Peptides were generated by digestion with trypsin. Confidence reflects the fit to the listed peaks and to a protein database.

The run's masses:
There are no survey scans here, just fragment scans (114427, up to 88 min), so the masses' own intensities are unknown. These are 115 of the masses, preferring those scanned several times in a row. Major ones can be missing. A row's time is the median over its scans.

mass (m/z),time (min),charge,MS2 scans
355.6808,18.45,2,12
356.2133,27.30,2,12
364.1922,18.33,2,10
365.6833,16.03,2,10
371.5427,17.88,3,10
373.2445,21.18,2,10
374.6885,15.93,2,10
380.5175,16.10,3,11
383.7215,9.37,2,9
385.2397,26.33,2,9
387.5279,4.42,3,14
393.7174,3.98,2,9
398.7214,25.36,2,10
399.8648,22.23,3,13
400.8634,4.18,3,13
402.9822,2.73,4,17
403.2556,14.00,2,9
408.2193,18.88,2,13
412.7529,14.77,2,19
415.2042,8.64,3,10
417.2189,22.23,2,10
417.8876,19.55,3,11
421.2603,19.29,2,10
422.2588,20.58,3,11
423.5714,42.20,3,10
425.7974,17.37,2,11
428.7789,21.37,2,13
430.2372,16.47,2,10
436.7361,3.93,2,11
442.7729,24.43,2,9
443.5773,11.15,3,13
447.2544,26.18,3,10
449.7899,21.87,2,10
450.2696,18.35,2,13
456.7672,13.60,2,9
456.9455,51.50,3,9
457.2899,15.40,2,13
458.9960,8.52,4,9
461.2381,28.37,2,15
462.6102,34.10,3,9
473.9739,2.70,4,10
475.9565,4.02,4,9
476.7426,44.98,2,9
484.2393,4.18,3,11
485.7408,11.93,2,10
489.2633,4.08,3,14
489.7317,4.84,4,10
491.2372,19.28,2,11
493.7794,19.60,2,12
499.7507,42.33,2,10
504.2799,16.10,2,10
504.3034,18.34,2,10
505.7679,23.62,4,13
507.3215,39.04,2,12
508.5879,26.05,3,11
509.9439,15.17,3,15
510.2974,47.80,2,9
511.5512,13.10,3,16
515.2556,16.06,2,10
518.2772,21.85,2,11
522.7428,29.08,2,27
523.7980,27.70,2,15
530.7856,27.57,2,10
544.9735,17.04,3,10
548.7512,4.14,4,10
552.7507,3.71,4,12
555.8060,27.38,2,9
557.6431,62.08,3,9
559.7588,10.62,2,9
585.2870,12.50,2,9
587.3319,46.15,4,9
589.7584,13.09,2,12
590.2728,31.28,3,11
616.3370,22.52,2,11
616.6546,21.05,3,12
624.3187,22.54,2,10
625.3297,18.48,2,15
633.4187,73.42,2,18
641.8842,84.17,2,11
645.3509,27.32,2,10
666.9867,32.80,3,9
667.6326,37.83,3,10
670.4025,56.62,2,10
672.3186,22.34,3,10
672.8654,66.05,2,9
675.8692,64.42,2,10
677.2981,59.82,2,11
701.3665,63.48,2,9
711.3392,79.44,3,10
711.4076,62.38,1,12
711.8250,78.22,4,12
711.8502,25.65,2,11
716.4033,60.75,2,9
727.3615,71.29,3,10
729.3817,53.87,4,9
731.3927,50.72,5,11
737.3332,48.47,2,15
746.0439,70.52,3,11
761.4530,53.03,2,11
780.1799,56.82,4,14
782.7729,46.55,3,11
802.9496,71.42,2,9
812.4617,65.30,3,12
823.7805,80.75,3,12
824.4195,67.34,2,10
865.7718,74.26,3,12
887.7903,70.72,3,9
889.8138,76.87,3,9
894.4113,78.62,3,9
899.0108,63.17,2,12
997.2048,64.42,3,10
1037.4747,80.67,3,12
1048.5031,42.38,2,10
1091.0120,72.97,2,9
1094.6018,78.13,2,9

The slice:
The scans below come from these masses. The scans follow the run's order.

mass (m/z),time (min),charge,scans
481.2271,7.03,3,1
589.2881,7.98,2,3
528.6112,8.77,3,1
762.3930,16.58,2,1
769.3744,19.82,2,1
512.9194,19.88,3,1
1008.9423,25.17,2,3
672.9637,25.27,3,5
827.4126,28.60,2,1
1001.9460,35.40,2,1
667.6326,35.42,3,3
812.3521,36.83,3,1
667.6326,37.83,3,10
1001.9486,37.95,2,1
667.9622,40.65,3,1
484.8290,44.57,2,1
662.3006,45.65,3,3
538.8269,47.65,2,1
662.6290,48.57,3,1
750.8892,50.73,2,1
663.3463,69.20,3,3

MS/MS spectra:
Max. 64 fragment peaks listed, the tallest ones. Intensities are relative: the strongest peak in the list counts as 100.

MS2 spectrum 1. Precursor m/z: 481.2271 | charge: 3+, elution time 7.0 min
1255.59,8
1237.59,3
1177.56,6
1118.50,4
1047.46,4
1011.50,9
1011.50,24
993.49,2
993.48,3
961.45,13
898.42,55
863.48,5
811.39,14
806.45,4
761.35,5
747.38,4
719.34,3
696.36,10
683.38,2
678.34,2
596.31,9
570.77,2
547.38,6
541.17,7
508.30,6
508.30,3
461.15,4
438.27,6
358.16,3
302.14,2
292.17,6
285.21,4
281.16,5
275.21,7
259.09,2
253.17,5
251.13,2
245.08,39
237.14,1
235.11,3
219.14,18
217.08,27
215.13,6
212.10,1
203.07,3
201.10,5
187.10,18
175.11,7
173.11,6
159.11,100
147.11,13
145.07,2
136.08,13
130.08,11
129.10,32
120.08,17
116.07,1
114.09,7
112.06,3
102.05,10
Peptide: SVDELSDEEYKK
Estimated probability: 99%
Annotated peaks:
1255.59,8 = y10
1237.59,3 = unknown
1177.56,6 = unknown
1118.50,4 = unknown
1047.46,4 = unknown
1011.50,9 = unknown
1011.50,24 = y8
993.49,2 = unknown
993.48,3 = y8-H2O
961.45,13 = unknown
898.42,55 = y7
863.48,5 = unknown
811.39,14 = y6
806.45,4 = unknown
761.35,5 = unknown
747.38,4 = unknown
719.34,3 = unknown
696.36,10 = y5
683.38,2 = unknown
678.34,2 = y5-H2O
596.31,9 = unknown
570.77,2 = y9^2
547.38,6 = unknown
541.17,7 = unknown
508.30,6 = unknown
508.30,3 = unknown
461.15,4 = internal SDEE
438.27,6 = y3
358.16,3 = internal DEL
302.14,2 = b3
292.17,6 = internal YK
285.21,4 = unknown
281.16,5 = unknown
275.21,7 = y2
259.09,2 = internal EE
253.17,5 = unknown
251.13,2 = unknown
245.08,39 = internal DE
237.14,1 = unknown
235.11,3 = unknown
219.14,18 = unknown
217.08,27 = internal DE-CO
215.13,6 = unknown
212.10,1 = unknown
203.07,3 = unknown
201.10,5 = unknown
187.10,18 = b2
175.11,7 = unknown
173.11,6 = unknown
159.11,100 = a2
147.11,13 = y1
145.07,2 = unknown
136.08,13 = immonium Y
130.08,11 = unknown
129.10,32 = unknown
120.08,17 = unknown
116.07,1 = unknown
114.09,7 = unknown
112.06,3 = unknown
102.05,10 = immonium E

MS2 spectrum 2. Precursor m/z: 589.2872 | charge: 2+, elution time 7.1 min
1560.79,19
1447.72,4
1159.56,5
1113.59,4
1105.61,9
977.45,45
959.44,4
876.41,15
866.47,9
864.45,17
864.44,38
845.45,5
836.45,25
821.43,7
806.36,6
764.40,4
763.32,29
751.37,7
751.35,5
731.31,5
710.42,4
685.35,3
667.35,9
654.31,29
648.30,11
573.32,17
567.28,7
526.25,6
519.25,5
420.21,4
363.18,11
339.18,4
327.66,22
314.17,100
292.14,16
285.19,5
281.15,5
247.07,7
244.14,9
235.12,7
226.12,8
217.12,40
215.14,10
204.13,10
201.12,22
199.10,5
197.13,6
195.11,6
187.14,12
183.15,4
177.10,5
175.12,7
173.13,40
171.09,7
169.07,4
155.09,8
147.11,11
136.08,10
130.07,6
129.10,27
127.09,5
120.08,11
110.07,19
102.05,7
Peptide: TVTLDETNER
Estimated probability: 99%
Annotated peaks:
1560.79,19 = unknown
1447.72,4 = unknown
1159.56,5 = unknown
1113.59,4 = unknown
1105.61,9 = unknown
977.45,45 = y8
959.44,4 = y8-H2O
876.41,15 = y7
866.47,9 = unknown
864.45,17 = unknown
864.44,38 = unknown
845.45,5 = unknown
836.45,25 = unknown
821.43,7 = unknown
806.36,6 = unknown
764.40,4 = unknown
763.32,29 = y6
751.37,7 = unknown
751.35,5 = unknown
731.31,5 = unknown
710.42,4 = unknown
685.35,3 = unknown
667.35,9 = unknown
654.31,29 = unknown
648.30,11 = y5
573.32,17 = unknown
567.28,7 = unknown
526.25,6 = unknown
519.25,5 = y4
420.21,4 = unknown
363.18,11 = unknown
339.18,4 = unknown
327.66,22 = unknown
314.17,100 = unknown
292.14,16 = unknown
285.19,5 = unknown
281.15,5 = unknown
247.07,7 = unknown
244.14,9 = unknown
235.12,7 = unknown
226.12,8 = unknown
217.12,40 = unknown
215.14,10 = unknown
204.13,10 = unknown
201.12,22 = b2
199.10,5 = unknown
197.13,6 = unknown
195.11,6 = unknown
187.14,12 = unknown
183.15,4 = unknown
177.10,5 = unknown
175.12,7 = y1
173.13,40 = a2
171.09,7 = unknown
169.07,4 = unknown
155.09,8 = unknown
147.11,11 = unknown
136.08,10 = unknown
130.07,6 = unknown
129.10,27 = unknown
127.09,5 = unknown
120.08,11 = unknown
110.07,19 = unknown
102.05,7 = unknown

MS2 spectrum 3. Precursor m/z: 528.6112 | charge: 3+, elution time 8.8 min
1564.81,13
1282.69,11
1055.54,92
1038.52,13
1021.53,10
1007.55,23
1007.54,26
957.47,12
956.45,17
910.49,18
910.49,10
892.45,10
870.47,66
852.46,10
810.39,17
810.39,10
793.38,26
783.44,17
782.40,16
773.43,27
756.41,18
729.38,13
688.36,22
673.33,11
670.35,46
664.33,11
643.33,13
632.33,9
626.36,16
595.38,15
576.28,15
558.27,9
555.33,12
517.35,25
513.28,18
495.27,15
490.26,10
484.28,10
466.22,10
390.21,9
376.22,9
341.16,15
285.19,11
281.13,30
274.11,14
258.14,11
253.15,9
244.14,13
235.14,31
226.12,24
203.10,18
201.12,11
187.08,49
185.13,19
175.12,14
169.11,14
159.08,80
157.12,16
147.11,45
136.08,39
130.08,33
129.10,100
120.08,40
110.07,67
Peptide: DANKFPHFIHTQK isolated at M+1
Estimated probability: 99%
Annotated peaks:
1564.81,13 = unknown
1282.69,11 = y10
1055.54,92 = unknown
1038.52,13 = unknown
1021.53,10 = unknown
1007.55,23 = unknown
1007.54,26 = y8
957.47,12 = b8
956.45,17 = unknown
910.49,18 = unknown
910.49,10 = y7
892.45,10 = unknown
870.47,66 = unknown
852.46,10 = unknown
810.39,17 = unknown
810.39,10 = b7
793.38,26 = unknown
783.44,17 = unknown
782.40,16 = a7
773.43,27 = y6
756.41,18 = y6-NH3
729.38,13 = unknown
688.36,22 = unknown
673.33,11 = b6
670.35,46 = unknown
664.33,11 = unknown
643.33,13 = unknown
632.33,9 = internal PHFIH
626.36,16 = y5
595.38,15 = unknown
576.28,15 = b5
558.27,9 = b5-H2O
555.33,12 = unknown
517.35,25 = unknown
513.28,18 = y4
495.27,15 = y4-H2O
490.26,10 = unknown
484.28,10 = unknown
466.22,10 = unknown
390.21,9 = internal NKF
376.22,9 = y3
341.16,15 = unknown
285.19,11 = unknown
281.13,30 = unknown
274.11,14 = unknown
258.14,11 = unknown
253.15,9 = unknown
244.14,13 = unknown
235.14,31 = unknown
226.12,24 = unknown
203.10,18 = unknown
201.12,11 = unknown
187.08,49 = unknown
185.13,19 = unknown
175.12,14 = unknown
169.11,14 = unknown
159.08,80 = a2
157.12,16 = unknown
147.11,45 = unknown
136.08,39 = unknown
130.08,33 = unknown
129.10,100 = unknown
120.08,40 = immonium F
110.07,67 = immonium H

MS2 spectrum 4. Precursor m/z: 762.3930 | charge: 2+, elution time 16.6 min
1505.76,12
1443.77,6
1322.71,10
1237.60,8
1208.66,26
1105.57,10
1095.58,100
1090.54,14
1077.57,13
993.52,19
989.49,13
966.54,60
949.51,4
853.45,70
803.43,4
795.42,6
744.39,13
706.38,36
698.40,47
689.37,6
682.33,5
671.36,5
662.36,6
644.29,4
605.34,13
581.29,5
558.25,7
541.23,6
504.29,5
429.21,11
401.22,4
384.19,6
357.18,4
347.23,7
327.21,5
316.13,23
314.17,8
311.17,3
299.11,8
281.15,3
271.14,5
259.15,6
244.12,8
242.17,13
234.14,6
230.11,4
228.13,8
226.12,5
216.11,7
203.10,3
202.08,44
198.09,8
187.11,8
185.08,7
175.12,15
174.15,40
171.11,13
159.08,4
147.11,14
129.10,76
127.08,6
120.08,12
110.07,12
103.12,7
Peptide: NSNIELFTTNSKR
Estimated probability: 99%
Annotated peaks:
1505.76,12 = unknown
1443.77,6 = unknown
1322.71,10 = y11
1237.60,8 = unknown
1208.66,26 = y10
1105.57,10 = unknown
1095.58,100 = y9
1090.54,14 = unknown
1077.57,13 = y9-H2O
993.52,19 = unknown
989.49,13 = unknown
966.54,60 = y8
949.51,4 = y8-NH3
853.45,70 = y7
803.43,4 = unknown
795.42,6 = unknown
744.39,13 = unknown
706.38,36 = y6
698.40,47 = unknown
689.37,6 = unknown
682.33,5 = unknown
671.36,5 = unknown
662.36,6 = unknown
644.29,4 = unknown
605.34,13 = y5
581.29,5 = unknown
558.25,7 = b5
541.23,6 = b5-NH3
504.29,5 = y4
429.21,11 = b4
401.22,4 = unknown
384.19,6 = unknown
357.18,4 = internal NIE
347.23,7 = unknown
327.21,5 = unknown
316.13,23 = b3
314.17,8 = unknown
311.17,3 = unknown
299.11,8 = unknown
281.15,3 = unknown
271.14,5 = unknown
259.15,6 = unknown
244.12,8 = unknown
242.17,13 = unknown
234.14,6 = unknown
230.11,4 = unknown
228.13,8 = unknown
226.12,5 = unknown
216.11,7 = unknown
203.10,3 = unknown
202.08,44 = b2
198.09,8 = unknown
187.11,8 = unknown
185.08,7 = unknown
175.12,15 = y1
174.15,40 = unknown
171.11,13 = unknown
159.08,4 = unknown
147.11,14 = unknown
129.10,76 = unknown
127.08,6 = unknown
120.08,12 = immonium F
110.07,12 = unknown
103.12,7 = unknown

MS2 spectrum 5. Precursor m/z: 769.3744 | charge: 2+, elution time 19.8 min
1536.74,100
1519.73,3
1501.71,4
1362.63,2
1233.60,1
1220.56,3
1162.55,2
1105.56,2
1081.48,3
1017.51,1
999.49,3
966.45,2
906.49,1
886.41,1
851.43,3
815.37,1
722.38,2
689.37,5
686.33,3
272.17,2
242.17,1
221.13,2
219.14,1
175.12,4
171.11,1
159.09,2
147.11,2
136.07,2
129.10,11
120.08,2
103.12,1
Peptide: WIRDDEALYAER isolated at M+1
Estimated probability: 99%
Annotated peaks:
1536.74,100 = p
1519.73,3 = unknown
1501.71,4 = unknown
1362.63,2 = b11
1233.60,1 = b10
1220.56,3 = y10-NH3
1162.55,2 = b9
1105.56,2 = unknown
1081.48,3 = y9
1017.51,1 = unknown
999.49,3 = b8
966.45,2 = y8
906.49,1 = unknown
886.41,1 = b7
851.43,3 = y7
815.37,1 = b6
722.38,2 = y6
689.37,5 = unknown
686.33,3 = b5
272.17,2 = a2
242.17,1 = unknown
221.13,2 = unknown
219.14,1 = unknown
175.12,4 = y1
171.11,1 = unknown
159.09,2 = immonium W
147.11,2 = unknown
136.07,2 = immonium Y
129.10,11 = unknown
120.08,2 = unknown
103.12,1 = unknown

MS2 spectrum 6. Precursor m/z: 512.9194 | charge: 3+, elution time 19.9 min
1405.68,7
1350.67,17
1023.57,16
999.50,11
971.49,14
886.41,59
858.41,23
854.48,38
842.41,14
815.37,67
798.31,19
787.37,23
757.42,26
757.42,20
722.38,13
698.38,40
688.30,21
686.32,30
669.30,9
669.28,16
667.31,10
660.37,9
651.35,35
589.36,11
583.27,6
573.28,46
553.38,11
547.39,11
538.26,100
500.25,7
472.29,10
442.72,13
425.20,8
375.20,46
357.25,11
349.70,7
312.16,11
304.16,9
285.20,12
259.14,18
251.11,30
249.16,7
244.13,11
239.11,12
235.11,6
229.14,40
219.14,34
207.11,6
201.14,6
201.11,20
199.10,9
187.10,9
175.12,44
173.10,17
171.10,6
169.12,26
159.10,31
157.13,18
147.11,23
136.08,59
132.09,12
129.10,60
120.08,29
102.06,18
Peptide: WIRDDEALYAER
Estimated probability: 99%
Annotated peaks:
1405.68,7 = unknown
1350.67,17 = y11
1023.57,16 = unknown
999.50,11 = b8
971.49,14 = a8
886.41,59 = b7
858.41,23 = a7
854.48,38 = unknown
842.41,14 = unknown
815.37,67 = b6
798.31,19 = unknown
787.37,23 = a6
757.42,26 = unknown
757.42,20 = unknown
722.38,13 = y6
698.38,40 = unknown
688.30,21 = unknown
686.32,30 = b5
669.30,9 = b5-NH3
669.28,16 = unknown
667.31,10 = unknown
660.37,9 = unknown
651.35,35 = y5
589.36,11 = unknown
583.27,6 = unknown
573.28,46 = unknown
553.38,11 = unknown
547.39,11 = unknown
538.26,100 = y4
500.25,7 = b8^2
472.29,10 = unknown
442.72,13 = unknown
425.20,8 = unknown
375.20,46 = y3
357.25,11 = unknown
349.70,7 = unknown
312.16,11 = unknown
304.16,9 = y2
285.20,12 = unknown
259.14,18 = unknown
251.11,30 = unknown
249.16,7 = unknown
244.13,11 = unknown
239.11,12 = unknown
235.11,6 = unknown
229.14,40 = unknown
219.14,34 = unknown
207.11,6 = unknown
201.14,6 = unknown
201.11,20 = unknown
199.10,9 = unknown
187.10,9 = unknown
175.12,44 = y1
173.10,17 = unknown
171.10,6 = unknown
169.12,26 = unknown
159.10,31 = unknown
157.13,18 = unknown
147.11,23 = unknown
136.08,59 = immonium Y
132.09,12 = unknown
129.10,60 = unknown
120.08,29 = unknown
102.06,18 = immonium E

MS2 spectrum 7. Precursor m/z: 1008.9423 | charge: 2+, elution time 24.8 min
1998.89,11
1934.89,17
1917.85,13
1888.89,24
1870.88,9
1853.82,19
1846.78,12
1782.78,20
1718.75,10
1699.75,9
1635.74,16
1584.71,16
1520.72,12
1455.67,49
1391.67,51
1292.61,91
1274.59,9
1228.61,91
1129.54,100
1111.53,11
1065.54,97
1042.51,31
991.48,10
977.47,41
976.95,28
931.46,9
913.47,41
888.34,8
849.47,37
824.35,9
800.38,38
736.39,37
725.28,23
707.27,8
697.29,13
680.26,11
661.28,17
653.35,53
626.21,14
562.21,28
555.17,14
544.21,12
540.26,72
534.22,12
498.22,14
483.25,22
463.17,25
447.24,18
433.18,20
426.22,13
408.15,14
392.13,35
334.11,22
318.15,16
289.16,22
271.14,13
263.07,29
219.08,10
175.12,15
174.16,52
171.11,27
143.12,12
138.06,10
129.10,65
Peptide: VAM(+15.99)DEYYSELM(+15.99)LGGHNR
Estimated probability: 99%
Annotated peaks:
1998.89,11 = unknown
1934.89,17 = unknown
1917.85,13 = unknown
1888.89,24 = unknown
1870.88,9 = unknown
1853.82,19 = y16-CH4SO
1846.78,12 = y15
1782.78,20 = y15-CH4SO
1718.75,10 = unknown
1699.75,9 = y14
1635.74,16 = y14-CH4SO
1584.71,16 = y13
1520.72,12 = y13-CH4SO
1455.67,49 = y12
1391.67,51 = y12-CH4SO
1292.61,91 = y11
1274.59,9 = y11-H2O
1228.61,91 = y11-CH4SO
1129.54,100 = y10
1111.53,11 = y10-H2O
1065.54,97 = y10-CH4SO
1042.51,31 = y9
991.48,10 = unknown
977.47,41 = unknown
976.95,28 = p-CH4SO^2
931.46,9 = unknown
913.47,41 = y8
888.34,8 = b7
849.47,37 = y8-CH4SO
824.35,9 = b7-CH4SO
800.38,38 = y7
736.39,37 = y7-CH4SO
725.28,23 = b6
707.27,8 = b6-H2O
697.29,13 = a6
680.26,11 = unknown
661.28,17 = b6-CH4SO
653.35,53 = y6
626.21,14 = unknown
562.21,28 = unknown
555.17,14 = internal M(+15.99)DEY
544.21,12 = b5-H2O
540.26,72 = y5
534.22,12 = unknown
498.22,14 = b5-CH4SO
483.25,22 = y4
463.17,25 = unknown
447.24,18 = unknown
433.18,20 = b4
426.22,13 = y3
408.15,14 = unknown
392.13,35 = unknown
334.11,22 = unknown
318.15,16 = b3
289.16,22 = y2
271.14,13 = unknown
263.07,29 = internal M(+15.99)D
219.08,10 = internal AM(+15.99)
175.12,15 = unknown
174.16,52 = unknown
171.11,27 = b2
143.12,12 = a2
138.06,10 = unknown
129.10,65 = unknown

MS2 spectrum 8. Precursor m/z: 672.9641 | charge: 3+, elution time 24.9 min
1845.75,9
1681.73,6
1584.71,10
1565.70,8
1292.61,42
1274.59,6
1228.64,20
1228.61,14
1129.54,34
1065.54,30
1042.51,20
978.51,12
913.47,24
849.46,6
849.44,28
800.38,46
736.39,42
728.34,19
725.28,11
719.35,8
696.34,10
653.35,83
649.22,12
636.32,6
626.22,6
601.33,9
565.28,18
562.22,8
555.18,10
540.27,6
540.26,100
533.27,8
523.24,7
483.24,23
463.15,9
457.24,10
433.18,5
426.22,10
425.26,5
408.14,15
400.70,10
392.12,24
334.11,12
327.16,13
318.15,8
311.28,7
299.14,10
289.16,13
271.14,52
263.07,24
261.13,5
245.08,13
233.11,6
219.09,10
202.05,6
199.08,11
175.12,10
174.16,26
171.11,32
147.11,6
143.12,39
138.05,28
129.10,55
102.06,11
Same neutral mass as scan 7, at another charge and at about the same time. Shared peaks include that scan's y5, y6, y7, y8, y9, y10, y11 and y13.
Peptide: VAM(+15.99)DEYYSELM(+15.99)LGGHNR
Estimated probability: 99%
Annotated peaks:
1845.75,9 = unknown
1681.73,6 = y14-H2O
1584.71,10 = y13
1565.70,8 = unknown
1292.61,42 = y11
1274.59,6 = y11-H2O
1228.64,20 = unknown
1228.61,14 = y11-CH4SO
1129.54,34 = y10
1065.54,30 = y10-CH4SO
1042.51,20 = y9
978.51,12 = y9-CH4SO
913.47,24 = y8
849.46,6 = y8-CH4SO
849.44,28 = unknown
800.38,46 = y7
736.39,42 = y7-CH4SO
728.34,19 = y12^2
725.28,11 = b6
719.35,8 = unknown
696.34,10 = y12-CH4SO^2
653.35,83 = y6
649.22,12 = unknown
636.32,6 = y6-NH3
626.22,6 = unknown
601.33,9 = unknown
565.28,18 = y10^2
562.22,8 = b5
555.18,10 = unknown
540.27,6 = unknown
540.26,100 = y5
533.27,8 = unknown
523.24,7 = y5-NH3
483.24,23 = y4
463.15,9 = unknown
457.24,10 = y8^2
433.18,5 = b4
426.22,10 = y3
425.26,5 = unknown
408.14,15 = internal DEY
400.70,10 = y7^2
392.12,24 = unknown
334.11,12 = internal AM(+15.99)D
327.16,13 = unknown
318.15,8 = b3
311.28,7 = unknown
299.14,10 = unknown
289.16,13 = y2
271.14,52 = unknown
263.07,24 = internal M(+15.99)D
261.13,5 = internal LM(+15.99)
245.08,13 = internal DE
233.11,6 = unknown
219.09,10 = unknown
202.05,6 = unknown
199.08,11 = unknown
175.12,10 = y1
174.16,26 = unknown
171.11,32 = b2
147.11,6 = unknown
143.12,39 = a2
138.05,28 = unknown
129.10,55 = unknown
102.06,11 = immonium E

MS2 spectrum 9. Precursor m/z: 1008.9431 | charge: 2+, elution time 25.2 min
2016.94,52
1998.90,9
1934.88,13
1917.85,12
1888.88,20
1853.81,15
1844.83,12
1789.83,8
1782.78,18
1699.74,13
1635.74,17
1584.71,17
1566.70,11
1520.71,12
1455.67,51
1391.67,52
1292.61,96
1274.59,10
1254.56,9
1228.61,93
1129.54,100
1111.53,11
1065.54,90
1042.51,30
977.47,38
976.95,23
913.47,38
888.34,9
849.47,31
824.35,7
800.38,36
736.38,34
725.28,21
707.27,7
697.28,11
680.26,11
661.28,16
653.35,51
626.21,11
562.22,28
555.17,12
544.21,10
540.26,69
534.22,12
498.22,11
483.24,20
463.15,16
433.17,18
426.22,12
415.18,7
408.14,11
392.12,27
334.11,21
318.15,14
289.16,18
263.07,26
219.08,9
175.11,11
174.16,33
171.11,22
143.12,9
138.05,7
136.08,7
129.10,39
The same neutral mass as scan 8, in a different charge state and at about the same time. The peaks in common include that scan's y5, y6, y7, y8, y9, y10, y11 and y13.
Peptide: VAM(+15.99)DEYYSELM(+15.99)LGGHNR
Estimated probability: 99%
Annotated peaks:
2016.94,52 = unknown
1998.90,9 = unknown
1934.88,13 = unknown
1917.85,12 = unknown
1888.88,20 = unknown
1853.81,15 = y16-CH4SO
1844.83,12 = unknown
1789.83,8 = unknown
1782.78,18 = y15-CH4SO
1699.74,13 = y14
1635.74,17 = y14-CH4SO
1584.71,17 = y13
1566.70,11 = y13-H2O
1520.71,12 = y13-CH4SO
1455.67,51 = y12
1391.67,52 = y12-CH4SO
1292.61,96 = y11
1274.59,10 = y11-H2O
1254.56,9 = unknown
1228.61,93 = y11-CH4SO
1129.54,100 = y10
1111.53,11 = y10-H2O
1065.54,90 = y10-CH4SO
1042.51,30 = y9
977.47,38 = unknown
976.95,23 = p-CH4SO^2
913.47,38 = y8
888.34,9 = b7
849.47,31 = y8-CH4SO
824.35,7 = b7-CH4SO
800.38,36 = y7
736.38,34 = y7-CH4SO
725.28,21 = b6
707.27,7 = b6-H2O
697.28,11 = a6
680.26,11 = unknown
661.28,16 = b6-CH4SO
653.35,51 = y6
626.21,11 = unknown
562.22,28 = b5
555.17,12 = internal M(+15.99)DEY
544.21,10 = b5-H2O
540.26,69 = y5
534.22,12 = a5
498.22,11 = b5-CH4SO
483.24,20 = y4
463.15,16 = internal AM(+15.99)DE
433.17,18 = b4
426.22,12 = y3
415.18,7 = unknown
408.14,11 = internal DEY
392.12,27 = unknown
334.11,21 = internal AM(+15.99)D
318.15,14 = b3
289.16,18 = y2
263.07,26 = internal M(+15.99)D
219.08,9 = internal AM(+15.99)
175.11,11 = unknown
174.16,33 = unknown
171.11,22 = b2
143.12,9 = a2
138.05,7 = unknown
136.08,7 = immonium Y
129.10,39 = unknown

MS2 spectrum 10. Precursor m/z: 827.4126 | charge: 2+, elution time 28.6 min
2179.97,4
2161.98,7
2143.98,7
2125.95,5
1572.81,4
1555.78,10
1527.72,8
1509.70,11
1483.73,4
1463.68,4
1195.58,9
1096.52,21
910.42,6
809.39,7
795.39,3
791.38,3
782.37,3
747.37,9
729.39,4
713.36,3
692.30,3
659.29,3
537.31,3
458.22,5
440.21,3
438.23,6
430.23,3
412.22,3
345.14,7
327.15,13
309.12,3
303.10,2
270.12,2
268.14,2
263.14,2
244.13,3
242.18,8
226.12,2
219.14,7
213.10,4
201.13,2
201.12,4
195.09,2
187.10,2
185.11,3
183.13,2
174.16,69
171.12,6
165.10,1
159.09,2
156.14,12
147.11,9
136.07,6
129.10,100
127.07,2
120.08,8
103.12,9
Peptide: ETNLVSVDEEVYQK isolated at M+1
Estimated probability: 90%
Annotated peaks:
2179.97,4 = unknown
2161.98,7 = unknown
2143.98,7 = unknown
2125.95,5 = unknown
1572.81,4 = unknown
1555.78,10 = unknown
1527.72,8 = unknown
1509.70,11 = unknown
1483.73,4 = unknown
1463.68,4 = unknown
1195.58,9 = y10
1096.52,21 = y9
910.42,6 = y7
809.39,7 = unknown
795.39,3 = y6
791.38,3 = unknown
782.37,3 = unknown
747.37,9 = unknown
729.39,4 = unknown
713.36,3 = unknown
692.30,3 = unknown
659.29,3 = unknown
537.31,3 = y4
458.22,5 = b4
440.21,3 = b4-H2O
438.23,6 = y3
430.23,3 = a4
412.22,3 = unknown
345.14,7 = b3
327.15,13 = unknown
309.12,3 = unknown
303.10,2 = unknown
270.12,2 = unknown
268.14,2 = unknown
263.14,2 = unknown
244.13,3 = unknown
242.18,8 = unknown
226.12,2 = unknown
219.14,7 = unknown
213.10,4 = unknown
201.13,2 = unknown
201.12,4 = unknown
195.09,2 = unknown
187.10,2 = unknown
185.11,3 = unknown
183.13,2 = unknown
174.16,69 = unknown
171.12,6 = unknown
165.10,1 = unknown
159.09,2 = unknown
156.14,12 = unknown
147.11,9 = unknown
136.07,6 = immonium Y
129.10,100 = y1-H2O
127.07,2 = unknown
120.08,8 = unknown
103.12,9 = unknown

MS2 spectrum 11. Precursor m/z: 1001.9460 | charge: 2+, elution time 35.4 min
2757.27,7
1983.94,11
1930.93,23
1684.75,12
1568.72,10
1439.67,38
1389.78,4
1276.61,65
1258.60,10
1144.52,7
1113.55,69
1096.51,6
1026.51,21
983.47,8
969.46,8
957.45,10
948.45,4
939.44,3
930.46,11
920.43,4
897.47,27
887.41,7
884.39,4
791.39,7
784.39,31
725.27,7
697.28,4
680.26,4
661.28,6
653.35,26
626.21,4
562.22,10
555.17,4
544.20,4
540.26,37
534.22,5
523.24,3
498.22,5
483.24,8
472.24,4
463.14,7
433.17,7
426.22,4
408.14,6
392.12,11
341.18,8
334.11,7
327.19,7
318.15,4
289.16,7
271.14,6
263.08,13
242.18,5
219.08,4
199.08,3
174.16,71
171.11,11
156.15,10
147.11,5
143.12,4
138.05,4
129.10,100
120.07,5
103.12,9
Peptide: VAM(+15.99)DEYYSELMLGGHNR isolated at M+2
Estimated probability: 99%
Annotated peaks:
2757.27,7 = unknown
1983.94,11 = unknown
1930.93,23 = unknown
1684.75,12 = unknown
1568.72,10 = y13
1439.67,38 = y12
1389.78,4 = unknown
1276.61,65 = y11
1258.60,10 = y11-H2O
1144.52,7 = unknown
1113.55,69 = y10
1096.51,6 = y10-NH3
1026.51,21 = y9
983.47,8 = unknown
969.46,8 = unknown
957.45,10 = unknown
948.45,4 = unknown
939.44,3 = unknown
930.46,11 = unknown
920.43,4 = unknown
897.47,27 = y8
887.41,7 = unknown
884.39,4 = unknown
791.39,7 = unknown
784.39,31 = y7
725.27,7 = unknown
697.28,4 = unknown
680.26,4 = unknown
661.28,6 = b6-CH4SO
653.35,26 = y6
626.21,4 = unknown
562.22,10 = b5
555.17,4 = internal M(+15.99)DEY
544.20,4 = b5-H2O
540.26,37 = y5
534.22,5 = a5
523.24,3 = y5-NH3
498.22,5 = b5-CH4SO
483.24,8 = y4
472.24,4 = unknown
463.14,7 = unknown
433.17,7 = b4
426.22,4 = y3
408.14,6 = internal DEY
392.12,11 = unknown
341.18,8 = unknown
334.11,7 = internal AM(+15.99)D
327.19,7 = unknown
318.15,4 = b3
289.16,7 = y2
271.14,6 = unknown
263.08,13 = unknown
242.18,5 = unknown
219.08,4 = internal AM(+15.99)
199.08,3 = unknown
174.16,71 = unknown
171.11,11 = b2
156.15,10 = unknown
147.11,5 = unknown
143.12,4 = a2
138.05,4 = unknown
129.10,100 = unknown
120.07,5 = unknown
103.12,9 = unknown

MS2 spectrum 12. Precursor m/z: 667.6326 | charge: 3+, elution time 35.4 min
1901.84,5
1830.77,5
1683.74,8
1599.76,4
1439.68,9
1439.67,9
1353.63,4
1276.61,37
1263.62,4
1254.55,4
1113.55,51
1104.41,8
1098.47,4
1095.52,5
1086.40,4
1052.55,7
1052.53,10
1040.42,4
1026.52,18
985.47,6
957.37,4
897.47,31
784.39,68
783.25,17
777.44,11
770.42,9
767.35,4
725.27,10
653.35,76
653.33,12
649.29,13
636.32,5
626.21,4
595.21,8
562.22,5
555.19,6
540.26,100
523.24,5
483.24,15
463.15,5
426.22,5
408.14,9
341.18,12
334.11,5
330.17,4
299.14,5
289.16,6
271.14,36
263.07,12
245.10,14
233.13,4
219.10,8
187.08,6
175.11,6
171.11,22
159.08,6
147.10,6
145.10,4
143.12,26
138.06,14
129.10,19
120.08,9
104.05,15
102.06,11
Compared with scan 7, the neutral mass is about 15.99 Da lighter. The peaks in common include that scan's b6, y2, y3, y4, y5 and y6. Moved by the same mass: scan 7's y7 to 784.39, y8 to 897.47, y9 to 1026.52, y10 to 1113.55, y11 to 1276.61.
Peptide: VAM(+15.99)DEYYSELMLGGHNR
Estimated probability: 99%
Annotated peaks:
1901.84,5 = unknown
1830.77,5 = y15
1683.74,8 = y14
1599.76,4 = unknown
1439.68,9 = unknown
1439.67,9 = y12
1353.63,4 = unknown
1276.61,37 = y11
1263.62,4 = unknown
1254.55,4 = unknown
1113.55,51 = y10
1104.41,8 = b9
1098.47,4 = unknown
1095.52,5 = unknown
1086.40,4 = b9-H2O
1052.55,7 = unknown
1052.53,10 = unknown
1040.42,4 = b9-CH4SO
1026.52,18 = y9
985.47,6 = unknown
957.37,4 = b8-H2O
897.47,31 = y8
784.39,68 = y7
783.25,17 = unknown
777.44,11 = unknown
770.42,9 = unknown
767.35,4 = unknown
725.27,10 = b6
653.35,76 = y6
653.33,12 = unknown
649.29,13 = unknown
636.32,5 = y6-NH3
626.21,4 = unknown
595.21,8 = unknown
562.22,5 = b5
555.19,6 = unknown
540.26,100 = y5
523.24,5 = y5-NH3
483.24,15 = y4
463.15,5 = internal AM(+15.99)DE
426.22,5 = y3
408.14,9 = unknown
341.18,12 = unknown
334.11,5 = internal AM(+15.99)D
330.17,4 = internal SEL
299.14,5 = unknown
289.16,6 = y2
271.14,36 = unknown
263.07,12 = internal M(+15.99)D
245.10,14 = unknown
233.13,4 = unknown
219.10,8 = unknown
187.08,6 = unknown
175.11,6 = unknown
171.11,22 = unknown
159.08,6 = unknown
147.10,6 = unknown
145.10,4 = unknown
143.12,26 = a2
138.06,14 = unknown
129.10,19 = unknown
120.08,9 = unknown
104.05,15 = immonium M
102.06,11 = immonium E

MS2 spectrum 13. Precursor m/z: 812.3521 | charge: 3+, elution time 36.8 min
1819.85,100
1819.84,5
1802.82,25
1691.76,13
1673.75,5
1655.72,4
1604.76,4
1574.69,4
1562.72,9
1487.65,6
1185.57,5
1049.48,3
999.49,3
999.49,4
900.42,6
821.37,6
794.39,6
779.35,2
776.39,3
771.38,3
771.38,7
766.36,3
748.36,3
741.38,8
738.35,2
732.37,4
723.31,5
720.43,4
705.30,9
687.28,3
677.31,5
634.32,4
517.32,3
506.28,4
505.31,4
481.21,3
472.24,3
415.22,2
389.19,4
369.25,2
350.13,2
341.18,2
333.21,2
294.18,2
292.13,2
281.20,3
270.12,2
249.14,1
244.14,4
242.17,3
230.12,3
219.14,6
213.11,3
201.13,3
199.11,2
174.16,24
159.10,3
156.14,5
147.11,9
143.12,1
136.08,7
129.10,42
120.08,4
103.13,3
Peptide: unknown

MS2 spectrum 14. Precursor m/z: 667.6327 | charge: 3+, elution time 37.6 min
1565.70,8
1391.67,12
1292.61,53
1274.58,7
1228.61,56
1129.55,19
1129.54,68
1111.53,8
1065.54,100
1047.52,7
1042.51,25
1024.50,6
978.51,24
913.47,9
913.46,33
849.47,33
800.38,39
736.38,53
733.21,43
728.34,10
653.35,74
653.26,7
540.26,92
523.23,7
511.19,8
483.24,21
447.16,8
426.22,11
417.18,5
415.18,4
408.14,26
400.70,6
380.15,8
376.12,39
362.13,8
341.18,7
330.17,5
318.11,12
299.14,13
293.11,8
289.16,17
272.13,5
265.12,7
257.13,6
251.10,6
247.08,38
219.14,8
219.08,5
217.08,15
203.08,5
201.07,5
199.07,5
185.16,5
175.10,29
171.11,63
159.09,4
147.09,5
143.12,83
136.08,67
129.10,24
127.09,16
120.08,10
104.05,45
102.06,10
Same precursor as scan 12, but 2 min later. A modification may sit on another residue here, which would move the fragments between the two sites. The peaks in common include that scan's y2, y3, y4, y5 and y6.
Peptide: VAMDEYYSELM(+15.99)LGGHNR
Estimated probability: 99%
Annotated peaks:
1565.70,8 = unknown
1391.67,12 = y12-CH4SO
1292.61,53 = y11
1274.58,7 = y11-H2O
1228.61,56 = y11-CH4SO
1129.55,19 = unknown
1129.54,68 = y10
1111.53,8 = y10-H2O
1065.54,100 = y10-CH4SO
1047.52,7 = unknown
1042.51,25 = y9
1024.50,6 = y9-H2O
978.51,24 = y9-CH4SO
913.47,9 = y8
913.46,33 = unknown
849.47,33 = y8-CH4SO
800.38,39 = y7
736.38,53 = y7-CH4SO
733.21,43 = unknown
728.34,10 = y12^2
653.35,74 = y6
653.26,7 = unknown
540.26,92 = y5
523.23,7 = y5-NH3
511.19,8 = unknown
483.24,21 = y4
447.16,8 = internal AMDE
426.22,11 = y3
417.18,5 = b4
415.18,4 = unknown
408.14,26 = internal DEY
400.70,6 = y7^2
380.15,8 = internal YSE
376.12,39 = unknown
362.13,8 = internal YSE-H2O
341.18,7 = unknown
330.17,5 = internal SEL
318.11,12 = internal AMD
299.14,13 = unknown
293.11,8 = internal EY
289.16,17 = y2
272.13,5 = y2-NH3
265.12,7 = internal EY-CO
257.13,6 = unknown
251.10,6 = internal YS
247.08,38 = unknown
219.14,8 = unknown
219.08,5 = unknown
217.08,15 = internal SE
203.08,5 = internal AM
201.07,5 = unknown
199.07,5 = internal SE-H2O
185.16,5 = unknown
175.10,29 = unknown
171.11,63 = b2
159.09,4 = unknown
147.09,5 = unknown
143.12,83 = a2
136.08,67 = immonium Y
129.10,24 = unknown
127.09,16 = unknown
120.08,10 = unknown
104.05,45 = immonium M
102.06,10 = immonium E

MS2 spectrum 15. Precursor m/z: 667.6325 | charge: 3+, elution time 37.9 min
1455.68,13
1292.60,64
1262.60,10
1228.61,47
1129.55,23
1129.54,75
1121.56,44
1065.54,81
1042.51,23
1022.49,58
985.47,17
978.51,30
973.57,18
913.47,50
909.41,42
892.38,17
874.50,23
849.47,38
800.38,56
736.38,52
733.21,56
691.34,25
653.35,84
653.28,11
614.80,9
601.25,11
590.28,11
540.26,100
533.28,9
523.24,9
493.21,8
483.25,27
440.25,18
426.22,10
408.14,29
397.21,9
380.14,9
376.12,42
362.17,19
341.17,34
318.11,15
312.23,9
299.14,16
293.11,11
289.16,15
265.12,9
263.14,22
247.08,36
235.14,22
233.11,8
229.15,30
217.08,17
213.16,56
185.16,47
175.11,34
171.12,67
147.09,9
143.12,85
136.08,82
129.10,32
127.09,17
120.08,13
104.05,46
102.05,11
The same precursor as scan 12, but 2 min later. A modification may sit on another residue here, which would move the fragments between the two sites. Recurring here: that scan's y2, y3, y4, y5 and y6.
Peptide: VAMDEYYSELM(+15.99)LGGHNR
Estimated probability: 99%
Annotated peaks:
1455.68,13 = y12
1292.60,64 = y11
1262.60,10 = unknown
1228.61,47 = y11-CH4SO
1129.55,23 = unknown
1129.54,75 = y10
1121.56,44 = unknown
1065.54,81 = y10-CH4SO
1042.51,23 = y9
1022.49,58 = unknown
985.47,17 = unknown
978.51,30 = y9-CH4SO
973.57,18 = unknown
913.47,50 = y8
909.41,42 = unknown
892.38,17 = unknown
874.50,23 = unknown
849.47,38 = y8-CH4SO
800.38,56 = y7
736.38,52 = y7-CH4SO
733.21,56 = unknown
691.34,25 = unknown
653.35,84 = y6
653.28,11 = unknown
614.80,9 = unknown
601.25,11 = unknown
590.28,11 = unknown
540.26,100 = y5
533.28,9 = unknown
523.24,9 = y5-NH3
493.21,8 = unknown
483.25,27 = y4
440.25,18 = unknown
426.22,10 = y3
408.14,29 = internal DEY
397.21,9 = unknown
380.14,9 = internal YSE
376.12,42 = unknown
362.17,19 = unknown
341.17,34 = unknown
318.11,15 = internal AMD
312.23,9 = unknown
299.14,16 = unknown
293.11,11 = unknown
289.16,15 = y2
265.12,9 = unknown
263.14,22 = unknown
247.08,36 = unknown
235.14,22 = unknown
233.11,8 = unknown
229.15,30 = unknown
217.08,17 = unknown
213.16,56 = unknown
185.16,47 = unknown
175.11,34 = unknown
171.12,67 = unknown
147.09,9 = unknown
143.12,85 = a2
136.08,82 = immonium Y
129.10,32 = unknown
127.09,17 = unknown
120.08,13 = unknown
104.05,46 = immonium M
102.05,11 = immonium E

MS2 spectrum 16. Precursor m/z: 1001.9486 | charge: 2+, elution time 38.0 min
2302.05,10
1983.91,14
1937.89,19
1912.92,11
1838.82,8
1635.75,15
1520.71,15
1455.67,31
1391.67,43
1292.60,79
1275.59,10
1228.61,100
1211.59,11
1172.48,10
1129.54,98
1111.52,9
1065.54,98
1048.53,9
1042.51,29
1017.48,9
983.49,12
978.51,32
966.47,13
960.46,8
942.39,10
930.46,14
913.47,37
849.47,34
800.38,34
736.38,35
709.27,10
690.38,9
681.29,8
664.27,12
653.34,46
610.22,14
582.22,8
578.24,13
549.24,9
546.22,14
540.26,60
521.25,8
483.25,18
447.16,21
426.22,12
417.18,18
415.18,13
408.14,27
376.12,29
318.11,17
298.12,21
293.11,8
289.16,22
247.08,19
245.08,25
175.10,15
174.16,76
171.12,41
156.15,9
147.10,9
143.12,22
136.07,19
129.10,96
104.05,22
Peptide: VAMDEYYSELM(+15.99)LGGHNR isolated at M+2
Estimated probability: 99%
Annotated peaks:
2302.05,10 = unknown
1983.91,14 = unknown
1937.89,19 = unknown
1912.92,11 = unknown
1838.82,8 = unknown
1635.75,15 = y14-CH4SO
1520.71,15 = y13-CH4SO
1455.67,31 = y12
1391.67,43 = y12-CH4SO
1292.60,79 = y11
1275.59,10 = y11-NH3
1228.61,100 = y11-CH4SO
1211.59,11 = unknown
1172.48,10 = unknown
1129.54,98 = y10
1111.52,9 = y10-H2O
1065.54,98 = y10-CH4SO
1048.53,9 = unknown
1042.51,29 = y9
1017.48,9 = unknown
983.49,12 = unknown
978.51,32 = y9-CH4SO
966.47,13 = unknown
960.46,8 = unknown
942.39,10 = unknown
930.46,14 = unknown
913.47,37 = y8
849.47,34 = y8-CH4SO
800.38,34 = y7
736.38,35 = y7-CH4SO
709.27,10 = unknown
690.38,9 = unknown
681.29,8 = unknown
664.27,12 = unknown
653.34,46 = y6
610.22,14 = unknown
582.22,8 = unknown
578.24,13 = unknown
549.24,9 = unknown
546.22,14 = b5
540.26,60 = y5
521.25,8 = unknown
483.25,18 = y4
447.16,21 = unknown
426.22,12 = y3
417.18,18 = b4
415.18,13 = unknown
408.14,27 = internal DEY
376.12,29 = internal MDE
318.11,17 = internal AMD
298.12,21 = unknown
293.11,8 = unknown
289.16,22 = y2
247.08,19 = unknown
245.08,25 = unknown
175.10,15 = unknown
174.16,76 = unknown
171.12,41 = b2
156.15,9 = unknown
147.10,9 = unknown
143.12,22 = a2
136.07,19 = immonium Y
129.10,96 = unknown
104.05,22 = immonium M

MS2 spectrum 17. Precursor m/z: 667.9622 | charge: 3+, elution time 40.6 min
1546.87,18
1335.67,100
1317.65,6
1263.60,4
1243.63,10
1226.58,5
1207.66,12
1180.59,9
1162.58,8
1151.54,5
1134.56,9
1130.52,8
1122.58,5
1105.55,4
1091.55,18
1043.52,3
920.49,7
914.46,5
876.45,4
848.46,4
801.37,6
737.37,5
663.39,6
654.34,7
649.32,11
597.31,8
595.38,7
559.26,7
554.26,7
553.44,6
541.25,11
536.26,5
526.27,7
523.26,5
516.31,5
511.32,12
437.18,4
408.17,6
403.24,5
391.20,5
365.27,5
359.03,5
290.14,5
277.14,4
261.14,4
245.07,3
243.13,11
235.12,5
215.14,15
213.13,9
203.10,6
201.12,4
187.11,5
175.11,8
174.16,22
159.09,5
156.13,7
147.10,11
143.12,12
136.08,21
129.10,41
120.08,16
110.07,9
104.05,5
Relative to scan 14, the neutral mass is about 0.99 Da heavier. Moved by the same mass: that scan's y5 to 541.25, y6 to 654.34, y7 to 801.37, y8 to 914.46, y10 to 1130.52.
Peptide: VAMDEYYSELM(+15.99)LGGHN(+0.98)R
Estimated probability: 65%
Annotated peaks:
1546.87,18 = unknown
1335.67,100 = unknown
1317.65,6 = unknown
1263.60,4 = unknown
1243.63,10 = unknown
1226.58,5 = unknown
1207.66,12 = unknown
1180.59,9 = unknown
1162.58,8 = unknown
1151.54,5 = unknown
1134.56,9 = unknown
1130.52,8 = y10
1122.58,5 = unknown
1105.55,4 = unknown
1091.55,18 = unknown
1043.52,3 = unknown
920.49,7 = unknown
914.46,5 = y8
876.45,4 = unknown
848.46,4 = unknown
801.37,6 = y7
737.37,5 = y7-CH4SO
663.39,6 = unknown
654.34,7 = y6
649.32,11 = unknown
597.31,8 = unknown
595.38,7 = unknown
559.26,7 = unknown
554.26,7 = unknown
553.44,6 = unknown
541.25,11 = y5
536.26,5 = unknown
526.27,7 = unknown
523.26,5 = unknown
516.31,5 = unknown
511.32,12 = unknown
437.18,4 = unknown
408.17,6 = unknown
403.24,5 = unknown
391.20,5 = unknown
365.27,5 = unknown
359.03,5 = unknown
290.14,5 = unknown
277.14,4 = unknown
261.14,4 = unknown
245.07,3 = unknown
243.13,11 = unknown
235.12,5 = unknown
215.14,15 = unknown
213.13,9 = unknown
203.10,6 = unknown
201.12,4 = unknown
187.11,5 = unknown
175.11,8 = unknown
174.16,22 = unknown
159.09,5 = unknown
156.13,7 = unknown
147.10,11 = unknown
143.12,12 = a2
136.08,21 = immonium Y
129.10,41 = unknown
120.08,16 = unknown
110.07,9 = immonium H
104.05,5 = immonium M

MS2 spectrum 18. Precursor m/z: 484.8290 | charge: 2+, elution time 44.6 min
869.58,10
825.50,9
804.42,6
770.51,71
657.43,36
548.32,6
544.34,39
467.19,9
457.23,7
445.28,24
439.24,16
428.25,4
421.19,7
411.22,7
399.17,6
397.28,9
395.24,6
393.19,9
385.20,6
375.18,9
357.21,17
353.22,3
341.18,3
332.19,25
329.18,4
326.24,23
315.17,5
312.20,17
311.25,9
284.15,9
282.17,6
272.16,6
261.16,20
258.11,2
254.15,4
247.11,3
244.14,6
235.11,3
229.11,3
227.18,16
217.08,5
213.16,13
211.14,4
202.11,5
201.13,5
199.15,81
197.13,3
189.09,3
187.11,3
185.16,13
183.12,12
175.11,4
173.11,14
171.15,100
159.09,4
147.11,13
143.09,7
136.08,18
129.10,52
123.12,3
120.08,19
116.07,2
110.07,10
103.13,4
Peptide: VVLLVLANK
Estimated probability: 99%
Annotated peaks:
869.58,10 = y8
825.50,9 = unknown
804.42,6 = unknown
770.51,71 = y7
657.43,36 = y6
548.32,6 = unknown
544.34,39 = y5
467.19,9 = unknown
457.23,7 = unknown
445.28,24 = y4
439.24,16 = unknown
428.25,4 = y4-NH3
421.19,7 = unknown
411.22,7 = unknown
399.17,6 = unknown
397.28,9 = unknown
395.24,6 = unknown
393.19,9 = unknown
385.20,6 = unknown
375.18,9 = unknown
357.21,17 = unknown
353.22,3 = unknown
341.18,3 = unknown
332.19,25 = y3
329.18,4 = unknown
326.24,23 = internal VLL
315.17,5 = y3-NH3
312.20,17 = unknown
311.25,9 = unknown
284.15,9 = unknown
282.17,6 = unknown
272.16,6 = unknown
261.16,20 = unknown
258.11,2 = unknown
254.15,4 = unknown
247.11,3 = unknown
244.14,6 = unknown
235.11,3 = unknown
229.11,3 = unknown
227.18,16 = internal LL
217.08,5 = unknown
213.16,13 = internal VL
211.14,4 = unknown
202.11,5 = unknown
201.13,5 = unknown
199.15,81 = b2
197.13,3 = unknown
189.09,3 = unknown
187.11,3 = unknown
185.16,13 = internal VL-CO
183.12,12 = unknown
175.11,4 = unknown
173.11,14 = unknown
171.15,100 = unknown
159.09,4 = unknown
147.11,13 = y1
143.09,7 = unknown
136.08,18 = unknown
129.10,52 = y1-H2O
123.12,3 = unknown
120.08,19 = unknown
116.07,2 = unknown
110.07,10 = unknown
103.13,4 = unknown

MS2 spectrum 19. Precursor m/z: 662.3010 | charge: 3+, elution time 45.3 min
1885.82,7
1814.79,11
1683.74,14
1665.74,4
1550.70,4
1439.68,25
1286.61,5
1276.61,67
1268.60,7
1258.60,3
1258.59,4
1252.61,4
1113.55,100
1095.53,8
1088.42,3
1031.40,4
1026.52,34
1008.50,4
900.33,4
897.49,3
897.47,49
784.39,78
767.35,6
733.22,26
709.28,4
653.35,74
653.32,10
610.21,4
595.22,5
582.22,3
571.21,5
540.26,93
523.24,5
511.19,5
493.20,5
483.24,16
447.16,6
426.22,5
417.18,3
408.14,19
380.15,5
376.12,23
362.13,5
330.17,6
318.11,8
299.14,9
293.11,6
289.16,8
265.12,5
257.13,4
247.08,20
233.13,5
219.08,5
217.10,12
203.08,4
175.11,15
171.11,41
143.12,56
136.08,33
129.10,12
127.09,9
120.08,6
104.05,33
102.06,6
Against scan 15, the neutral mass is about 15.99 Da lighter. Shared peaks include that scan's y2, y3, y4, y5 and y6. Shifted by that mass: scan 15's y7 to 784.39, y8 to 897.47, y9 to 1026.52, y10 to 1113.55, y11 to 1276.61.
Peptide: VAMDEYYSELMLGGHNR
Estimated probability: 99%
Annotated peaks:
1885.82,7 = y16
1814.79,11 = y15
1683.74,14 = y14
1665.74,4 = y14-H2O
1550.70,4 = y13-H2O
1439.68,25 = y12
1286.61,5 = unknown
1276.61,67 = y11
1268.60,7 = unknown
1258.60,3 = y11-H2O
1258.59,4 = unknown
1252.61,4 = unknown
1113.55,100 = y10
1095.53,8 = y10-H2O
1088.42,3 = b9
1031.40,4 = unknown
1026.52,34 = y9
1008.50,4 = y9-H2O
900.33,4 = unknown
897.49,3 = unknown
897.47,49 = y8
784.39,78 = y7
767.35,6 = unknown
733.22,26 = unknown
709.28,4 = b6
653.35,74 = y6
653.32,10 = unknown
610.21,4 = unknown
595.22,5 = unknown
582.22,3 = unknown
571.21,5 = unknown
540.26,93 = y5
523.24,5 = y5-NH3
511.19,5 = unknown
493.20,5 = unknown
483.24,16 = y4
447.16,6 = internal AMDE
426.22,5 = y3
417.18,3 = b4
408.14,19 = internal DEY
380.15,5 = internal YSE
376.12,23 = internal MDE
362.13,5 = internal YSE-H2O
330.17,6 = internal SEL
318.11,8 = unknown
299.14,9 = unknown
293.11,6 = internal EY
289.16,8 = y2
265.12,5 = internal EY-CO
257.13,4 = unknown
247.08,20 = unknown
233.13,5 = unknown
219.08,5 = unknown
217.10,12 = unknown
203.08,4 = internal AM
175.11,15 = unknown
171.11,41 = b2
143.12,56 = a2
136.08,33 = immonium Y
129.10,12 = unknown
127.09,9 = unknown
120.08,6 = unknown
104.05,33 = immonium M
102.06,6 = immonium E

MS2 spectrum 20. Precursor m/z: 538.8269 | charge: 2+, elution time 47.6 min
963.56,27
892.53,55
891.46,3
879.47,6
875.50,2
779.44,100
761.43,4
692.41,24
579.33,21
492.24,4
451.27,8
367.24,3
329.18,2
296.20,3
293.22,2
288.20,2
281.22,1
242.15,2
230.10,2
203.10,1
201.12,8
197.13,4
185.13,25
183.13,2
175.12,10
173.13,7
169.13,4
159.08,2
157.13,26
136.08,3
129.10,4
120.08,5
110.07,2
Peptide: LAISLQYLR
Estimated probability: 99%
Annotated peaks:
963.56,27 = y8
892.53,55 = y7
891.46,3 = unknown
879.47,6 = unknown
875.50,2 = y7-NH3
779.44,100 = y6
761.43,4 = y6-H2O
692.41,24 = y5
579.33,21 = y4
492.24,4 = unknown
451.27,8 = y3
367.24,3 = b4-H2O
329.18,2 = internal SLQ
296.20,3 = unknown
293.22,2 = unknown
288.20,2 = y2
281.22,1 = unknown
242.15,2 = internal LQ
230.10,2 = unknown
203.10,1 = unknown
201.12,8 = internal IS
197.13,4 = unknown
185.13,25 = b2
183.13,2 = unknown
175.12,10 = y1
173.13,7 = internal IS-CO
169.13,4 = unknown
159.08,2 = unknown
157.13,26 = a2
136.08,3 = immonium Y
129.10,4 = unknown
120.08,5 = unknown
110.07,2 = unknown

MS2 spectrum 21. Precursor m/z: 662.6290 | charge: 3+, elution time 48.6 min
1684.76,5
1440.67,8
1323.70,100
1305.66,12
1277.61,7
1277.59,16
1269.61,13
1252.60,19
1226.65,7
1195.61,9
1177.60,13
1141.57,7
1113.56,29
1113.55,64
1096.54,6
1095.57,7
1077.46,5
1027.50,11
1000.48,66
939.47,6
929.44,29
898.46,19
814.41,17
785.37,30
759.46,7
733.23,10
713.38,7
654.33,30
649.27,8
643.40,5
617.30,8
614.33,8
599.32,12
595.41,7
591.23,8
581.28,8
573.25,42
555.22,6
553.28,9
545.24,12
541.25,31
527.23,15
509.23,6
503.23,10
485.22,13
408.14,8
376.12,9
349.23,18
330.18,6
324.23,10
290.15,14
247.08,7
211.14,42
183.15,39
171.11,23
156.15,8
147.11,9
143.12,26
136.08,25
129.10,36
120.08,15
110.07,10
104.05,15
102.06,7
Against scan 19, this peptide measures about 0.98 Da heavier. The peaks in common include scan 19's b2. Shifted by that mass: scan 19's y2 to 290.15, y5 to 541.25, y6 to 654.33, y7 to 785.37, y8 to 898.46.
Peptide: VAMDEYYSELMLGGHN(+0.98)R
Estimated probability: 98%
Annotated peaks:
1684.76,5 = unknown
1440.67,8 = unknown
1323.70,100 = unknown
1305.66,12 = unknown
1277.61,7 = unknown
1277.59,16 = y11
1269.61,13 = unknown
1252.60,19 = unknown
1226.65,7 = unknown
1195.61,9 = unknown
1177.60,13 = unknown
1141.57,7 = unknown
1113.56,29 = unknown
1113.55,64 = unknown
1096.54,6 = unknown
1095.57,7 = unknown
1077.46,5 = unknown
1027.50,11 = y9
1000.48,66 = unknown
939.47,6 = unknown
929.44,29 = unknown
898.46,19 = y8
814.41,17 = unknown
785.37,30 = y7
759.46,7 = unknown
733.23,10 = unknown
713.38,7 = unknown
654.33,30 = y6
649.27,8 = unknown
643.40,5 = unknown
617.30,8 = unknown
614.33,8 = unknown
599.32,12 = unknown
595.41,7 = unknown
591.23,8 = unknown
581.28,8 = unknown
573.25,42 = unknown
555.22,6 = unknown
553.28,9 = unknown
545.24,12 = unknown
541.25,31 = y5
527.23,15 = unknown
509.23,6 = unknown
503.23,10 = unknown
485.22,13 = unknown
408.14,8 = internal DEY
376.12,9 = internal MDE
349.23,18 = unknown
330.18,6 = unknown
324.23,10 = unknown
290.15,14 = y2
247.08,7 = unknown
211.14,42 = unknown
183.15,39 = unknown
171.11,23 = b2
156.15,8 = unknown
147.11,9 = unknown
143.12,26 = unknown
136.08,25 = immonium Y
129.10,36 = unknown
120.08,15 = unknown
110.07,10 = immonium H
104.05,15 = immonium M
102.06,7 = immonium E

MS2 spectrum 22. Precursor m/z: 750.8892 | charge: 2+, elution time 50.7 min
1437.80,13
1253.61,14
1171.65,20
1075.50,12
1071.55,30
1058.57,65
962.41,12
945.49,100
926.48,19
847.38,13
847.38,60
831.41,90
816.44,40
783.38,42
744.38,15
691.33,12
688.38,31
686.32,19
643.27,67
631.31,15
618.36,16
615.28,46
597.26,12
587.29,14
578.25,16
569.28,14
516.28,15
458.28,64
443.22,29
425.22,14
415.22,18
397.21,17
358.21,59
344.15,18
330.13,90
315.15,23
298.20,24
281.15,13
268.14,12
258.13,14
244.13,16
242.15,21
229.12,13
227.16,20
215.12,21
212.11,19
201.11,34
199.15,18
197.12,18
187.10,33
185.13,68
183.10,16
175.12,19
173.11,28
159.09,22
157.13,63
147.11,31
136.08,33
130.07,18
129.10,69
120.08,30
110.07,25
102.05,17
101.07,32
Peptide: EAELLEQMVPSVR
Estimated probability: 99%
Annotated peaks:
1437.80,13 = unknown
1253.61,14 = unknown
1171.65,20 = y10
1075.50,12 = unknown
1071.55,30 = unknown
1058.57,65 = y9
962.41,12 = unknown
945.49,100 = y8
926.48,19 = unknown
847.38,13 = unknown
847.38,60 = unknown
831.41,90 = unknown
816.44,40 = y7
783.38,42 = unknown
744.38,15 = unknown
691.33,12 = unknown
688.38,31 = y6
686.32,19 = unknown
643.27,67 = unknown
631.31,15 = unknown
618.36,16 = unknown
615.28,46 = unknown
597.26,12 = unknown
587.29,14 = unknown
578.25,16 = unknown
569.28,14 = unknown
516.28,15 = unknown
458.28,64 = y4
443.22,29 = b4
425.22,14 = unknown
415.22,18 = a4
397.21,17 = unknown
358.21,59 = unknown
344.15,18 = unknown
330.13,90 = b3
315.15,23 = unknown
298.20,24 = unknown
281.15,13 = unknown
268.14,12 = unknown
258.13,14 = unknown
244.13,16 = unknown
242.15,21 = unknown
229.12,13 = unknown
227.16,20 = unknown
215.12,21 = unknown
212.11,19 = unknown
201.11,34 = unknown
199.15,18 = unknown
197.12,18 = unknown
187.10,33 = unknown
185.13,68 = unknown
183.10,16 = unknown
175.12,19 = unknown
173.11,28 = unknown
159.09,22 = unknown
157.13,63 = unknown
147.11,31 = unknown
136.08,33 = unknown
130.07,18 = unknown
129.10,69 = unknown
120.08,30 = unknown
110.07,25 = unknown
102.05,17 = a1
101.07,32 = immonium Q

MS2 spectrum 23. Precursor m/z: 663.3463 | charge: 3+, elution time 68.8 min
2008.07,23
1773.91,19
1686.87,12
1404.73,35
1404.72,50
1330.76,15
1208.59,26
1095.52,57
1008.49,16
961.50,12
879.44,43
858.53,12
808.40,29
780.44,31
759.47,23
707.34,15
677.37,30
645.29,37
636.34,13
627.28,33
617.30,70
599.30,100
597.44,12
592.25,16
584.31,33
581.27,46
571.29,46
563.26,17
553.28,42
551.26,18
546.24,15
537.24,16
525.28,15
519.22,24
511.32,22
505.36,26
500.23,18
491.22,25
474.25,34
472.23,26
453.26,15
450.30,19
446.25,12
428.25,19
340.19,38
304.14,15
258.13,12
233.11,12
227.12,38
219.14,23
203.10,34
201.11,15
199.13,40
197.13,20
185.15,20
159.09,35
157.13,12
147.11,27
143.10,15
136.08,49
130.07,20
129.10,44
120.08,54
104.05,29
Peptide: MPELIPVLSEAMWDTKK
Estimated probability: 90%
Annotated peaks:
2008.07,23 = unknown
1773.91,19 = unknown
1686.87,12 = unknown
1404.73,35 = unknown
1404.72,50 = y12
1330.76,15 = unknown
1208.59,26 = y10
1095.52,57 = y9
1008.49,16 = y8
961.50,12 = unknown
879.44,43 = y7
858.53,12 = unknown
808.40,29 = y6
780.44,31 = b7
759.47,23 = unknown
707.34,15 = unknown
677.37,30 = y5
645.29,37 = unknown
636.34,13 = unknown
627.28,33 = unknown
617.30,70 = unknown
599.30,100 = unknown
597.44,12 = unknown
592.25,16 = unknown
584.31,33 = b5
581.27,46 = unknown
571.29,46 = unknown
563.26,17 = unknown
553.28,42 = unknown
551.26,18 = unknown
546.24,15 = unknown
537.24,16 = unknown
525.28,15 = unknown
519.22,24 = unknown
511.32,22 = unknown
505.36,26 = unknown
500.23,18 = unknown
491.22,25 = unknown
474.25,34 = y4-NH3
472.23,26 = unknown
453.26,15 = unknown
450.30,19 = unknown
446.25,12 = unknown
428.25,19 = unknown
340.19,38 = internal PEL
304.14,15 = unknown
258.13,12 = unknown
233.11,12 = unknown
227.12,38 = unknown
219.14,23 = unknown
203.10,34 = unknown
201.11,15 = unknown
199.13,40 = unknown
197.13,20 = unknown
185.15,20 = unknown
159.09,35 = unknown
157.13,12 = unknown
147.11,27 = unknown
143.10,15 = unknown
136.08,49 = unknown
130.07,20 = unknown
129.10,44 = unknown
120.08,54 = unknown
104.05,29 = immonium M

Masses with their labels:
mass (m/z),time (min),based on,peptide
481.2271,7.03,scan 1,SVDELSDEEYKK
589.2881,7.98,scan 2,TVTLDETNER
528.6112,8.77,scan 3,DANKFPHFIHTQK isolated at M+1
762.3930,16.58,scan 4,NSNIELFTTNSKR
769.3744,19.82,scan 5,WIRDDEALYAER isolated at M+1
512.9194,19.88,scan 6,WIRDDEALYAER
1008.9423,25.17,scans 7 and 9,VAM(+15.99)DEYYSELM(+15.99)LGGHNR
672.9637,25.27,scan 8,VAM(+15.99)DEYYSELM(+15.99)LGGHNR
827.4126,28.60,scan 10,ETNLVSVDEEVYQK isolated at M+1
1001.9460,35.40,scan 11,VAM(+15.99)DEYYSELMLGGHNR isolated at M+2
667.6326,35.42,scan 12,VAM(+15.99)DEYYSELMLGGHNR
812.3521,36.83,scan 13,unknown
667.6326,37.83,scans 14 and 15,VAMDEYYSELM(+15.99)LGGHNR
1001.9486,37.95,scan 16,VAMDEYYSELM(+15.99)LGGHNR isolated at M+2
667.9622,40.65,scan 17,VAMDEYYSELM(+15.99)LGGHN(+0.98)R (uncertain)
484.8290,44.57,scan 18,VVLLVLANK
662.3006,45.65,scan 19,VAMDEYYSELMLGGHNR
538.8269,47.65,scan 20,LAISLQYLR
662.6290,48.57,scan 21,VAMDEYYSELMLGGHN(+0.98)R
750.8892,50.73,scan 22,EAELLEQMVPSVR
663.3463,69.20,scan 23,MPELIPVLSEAMWDTKK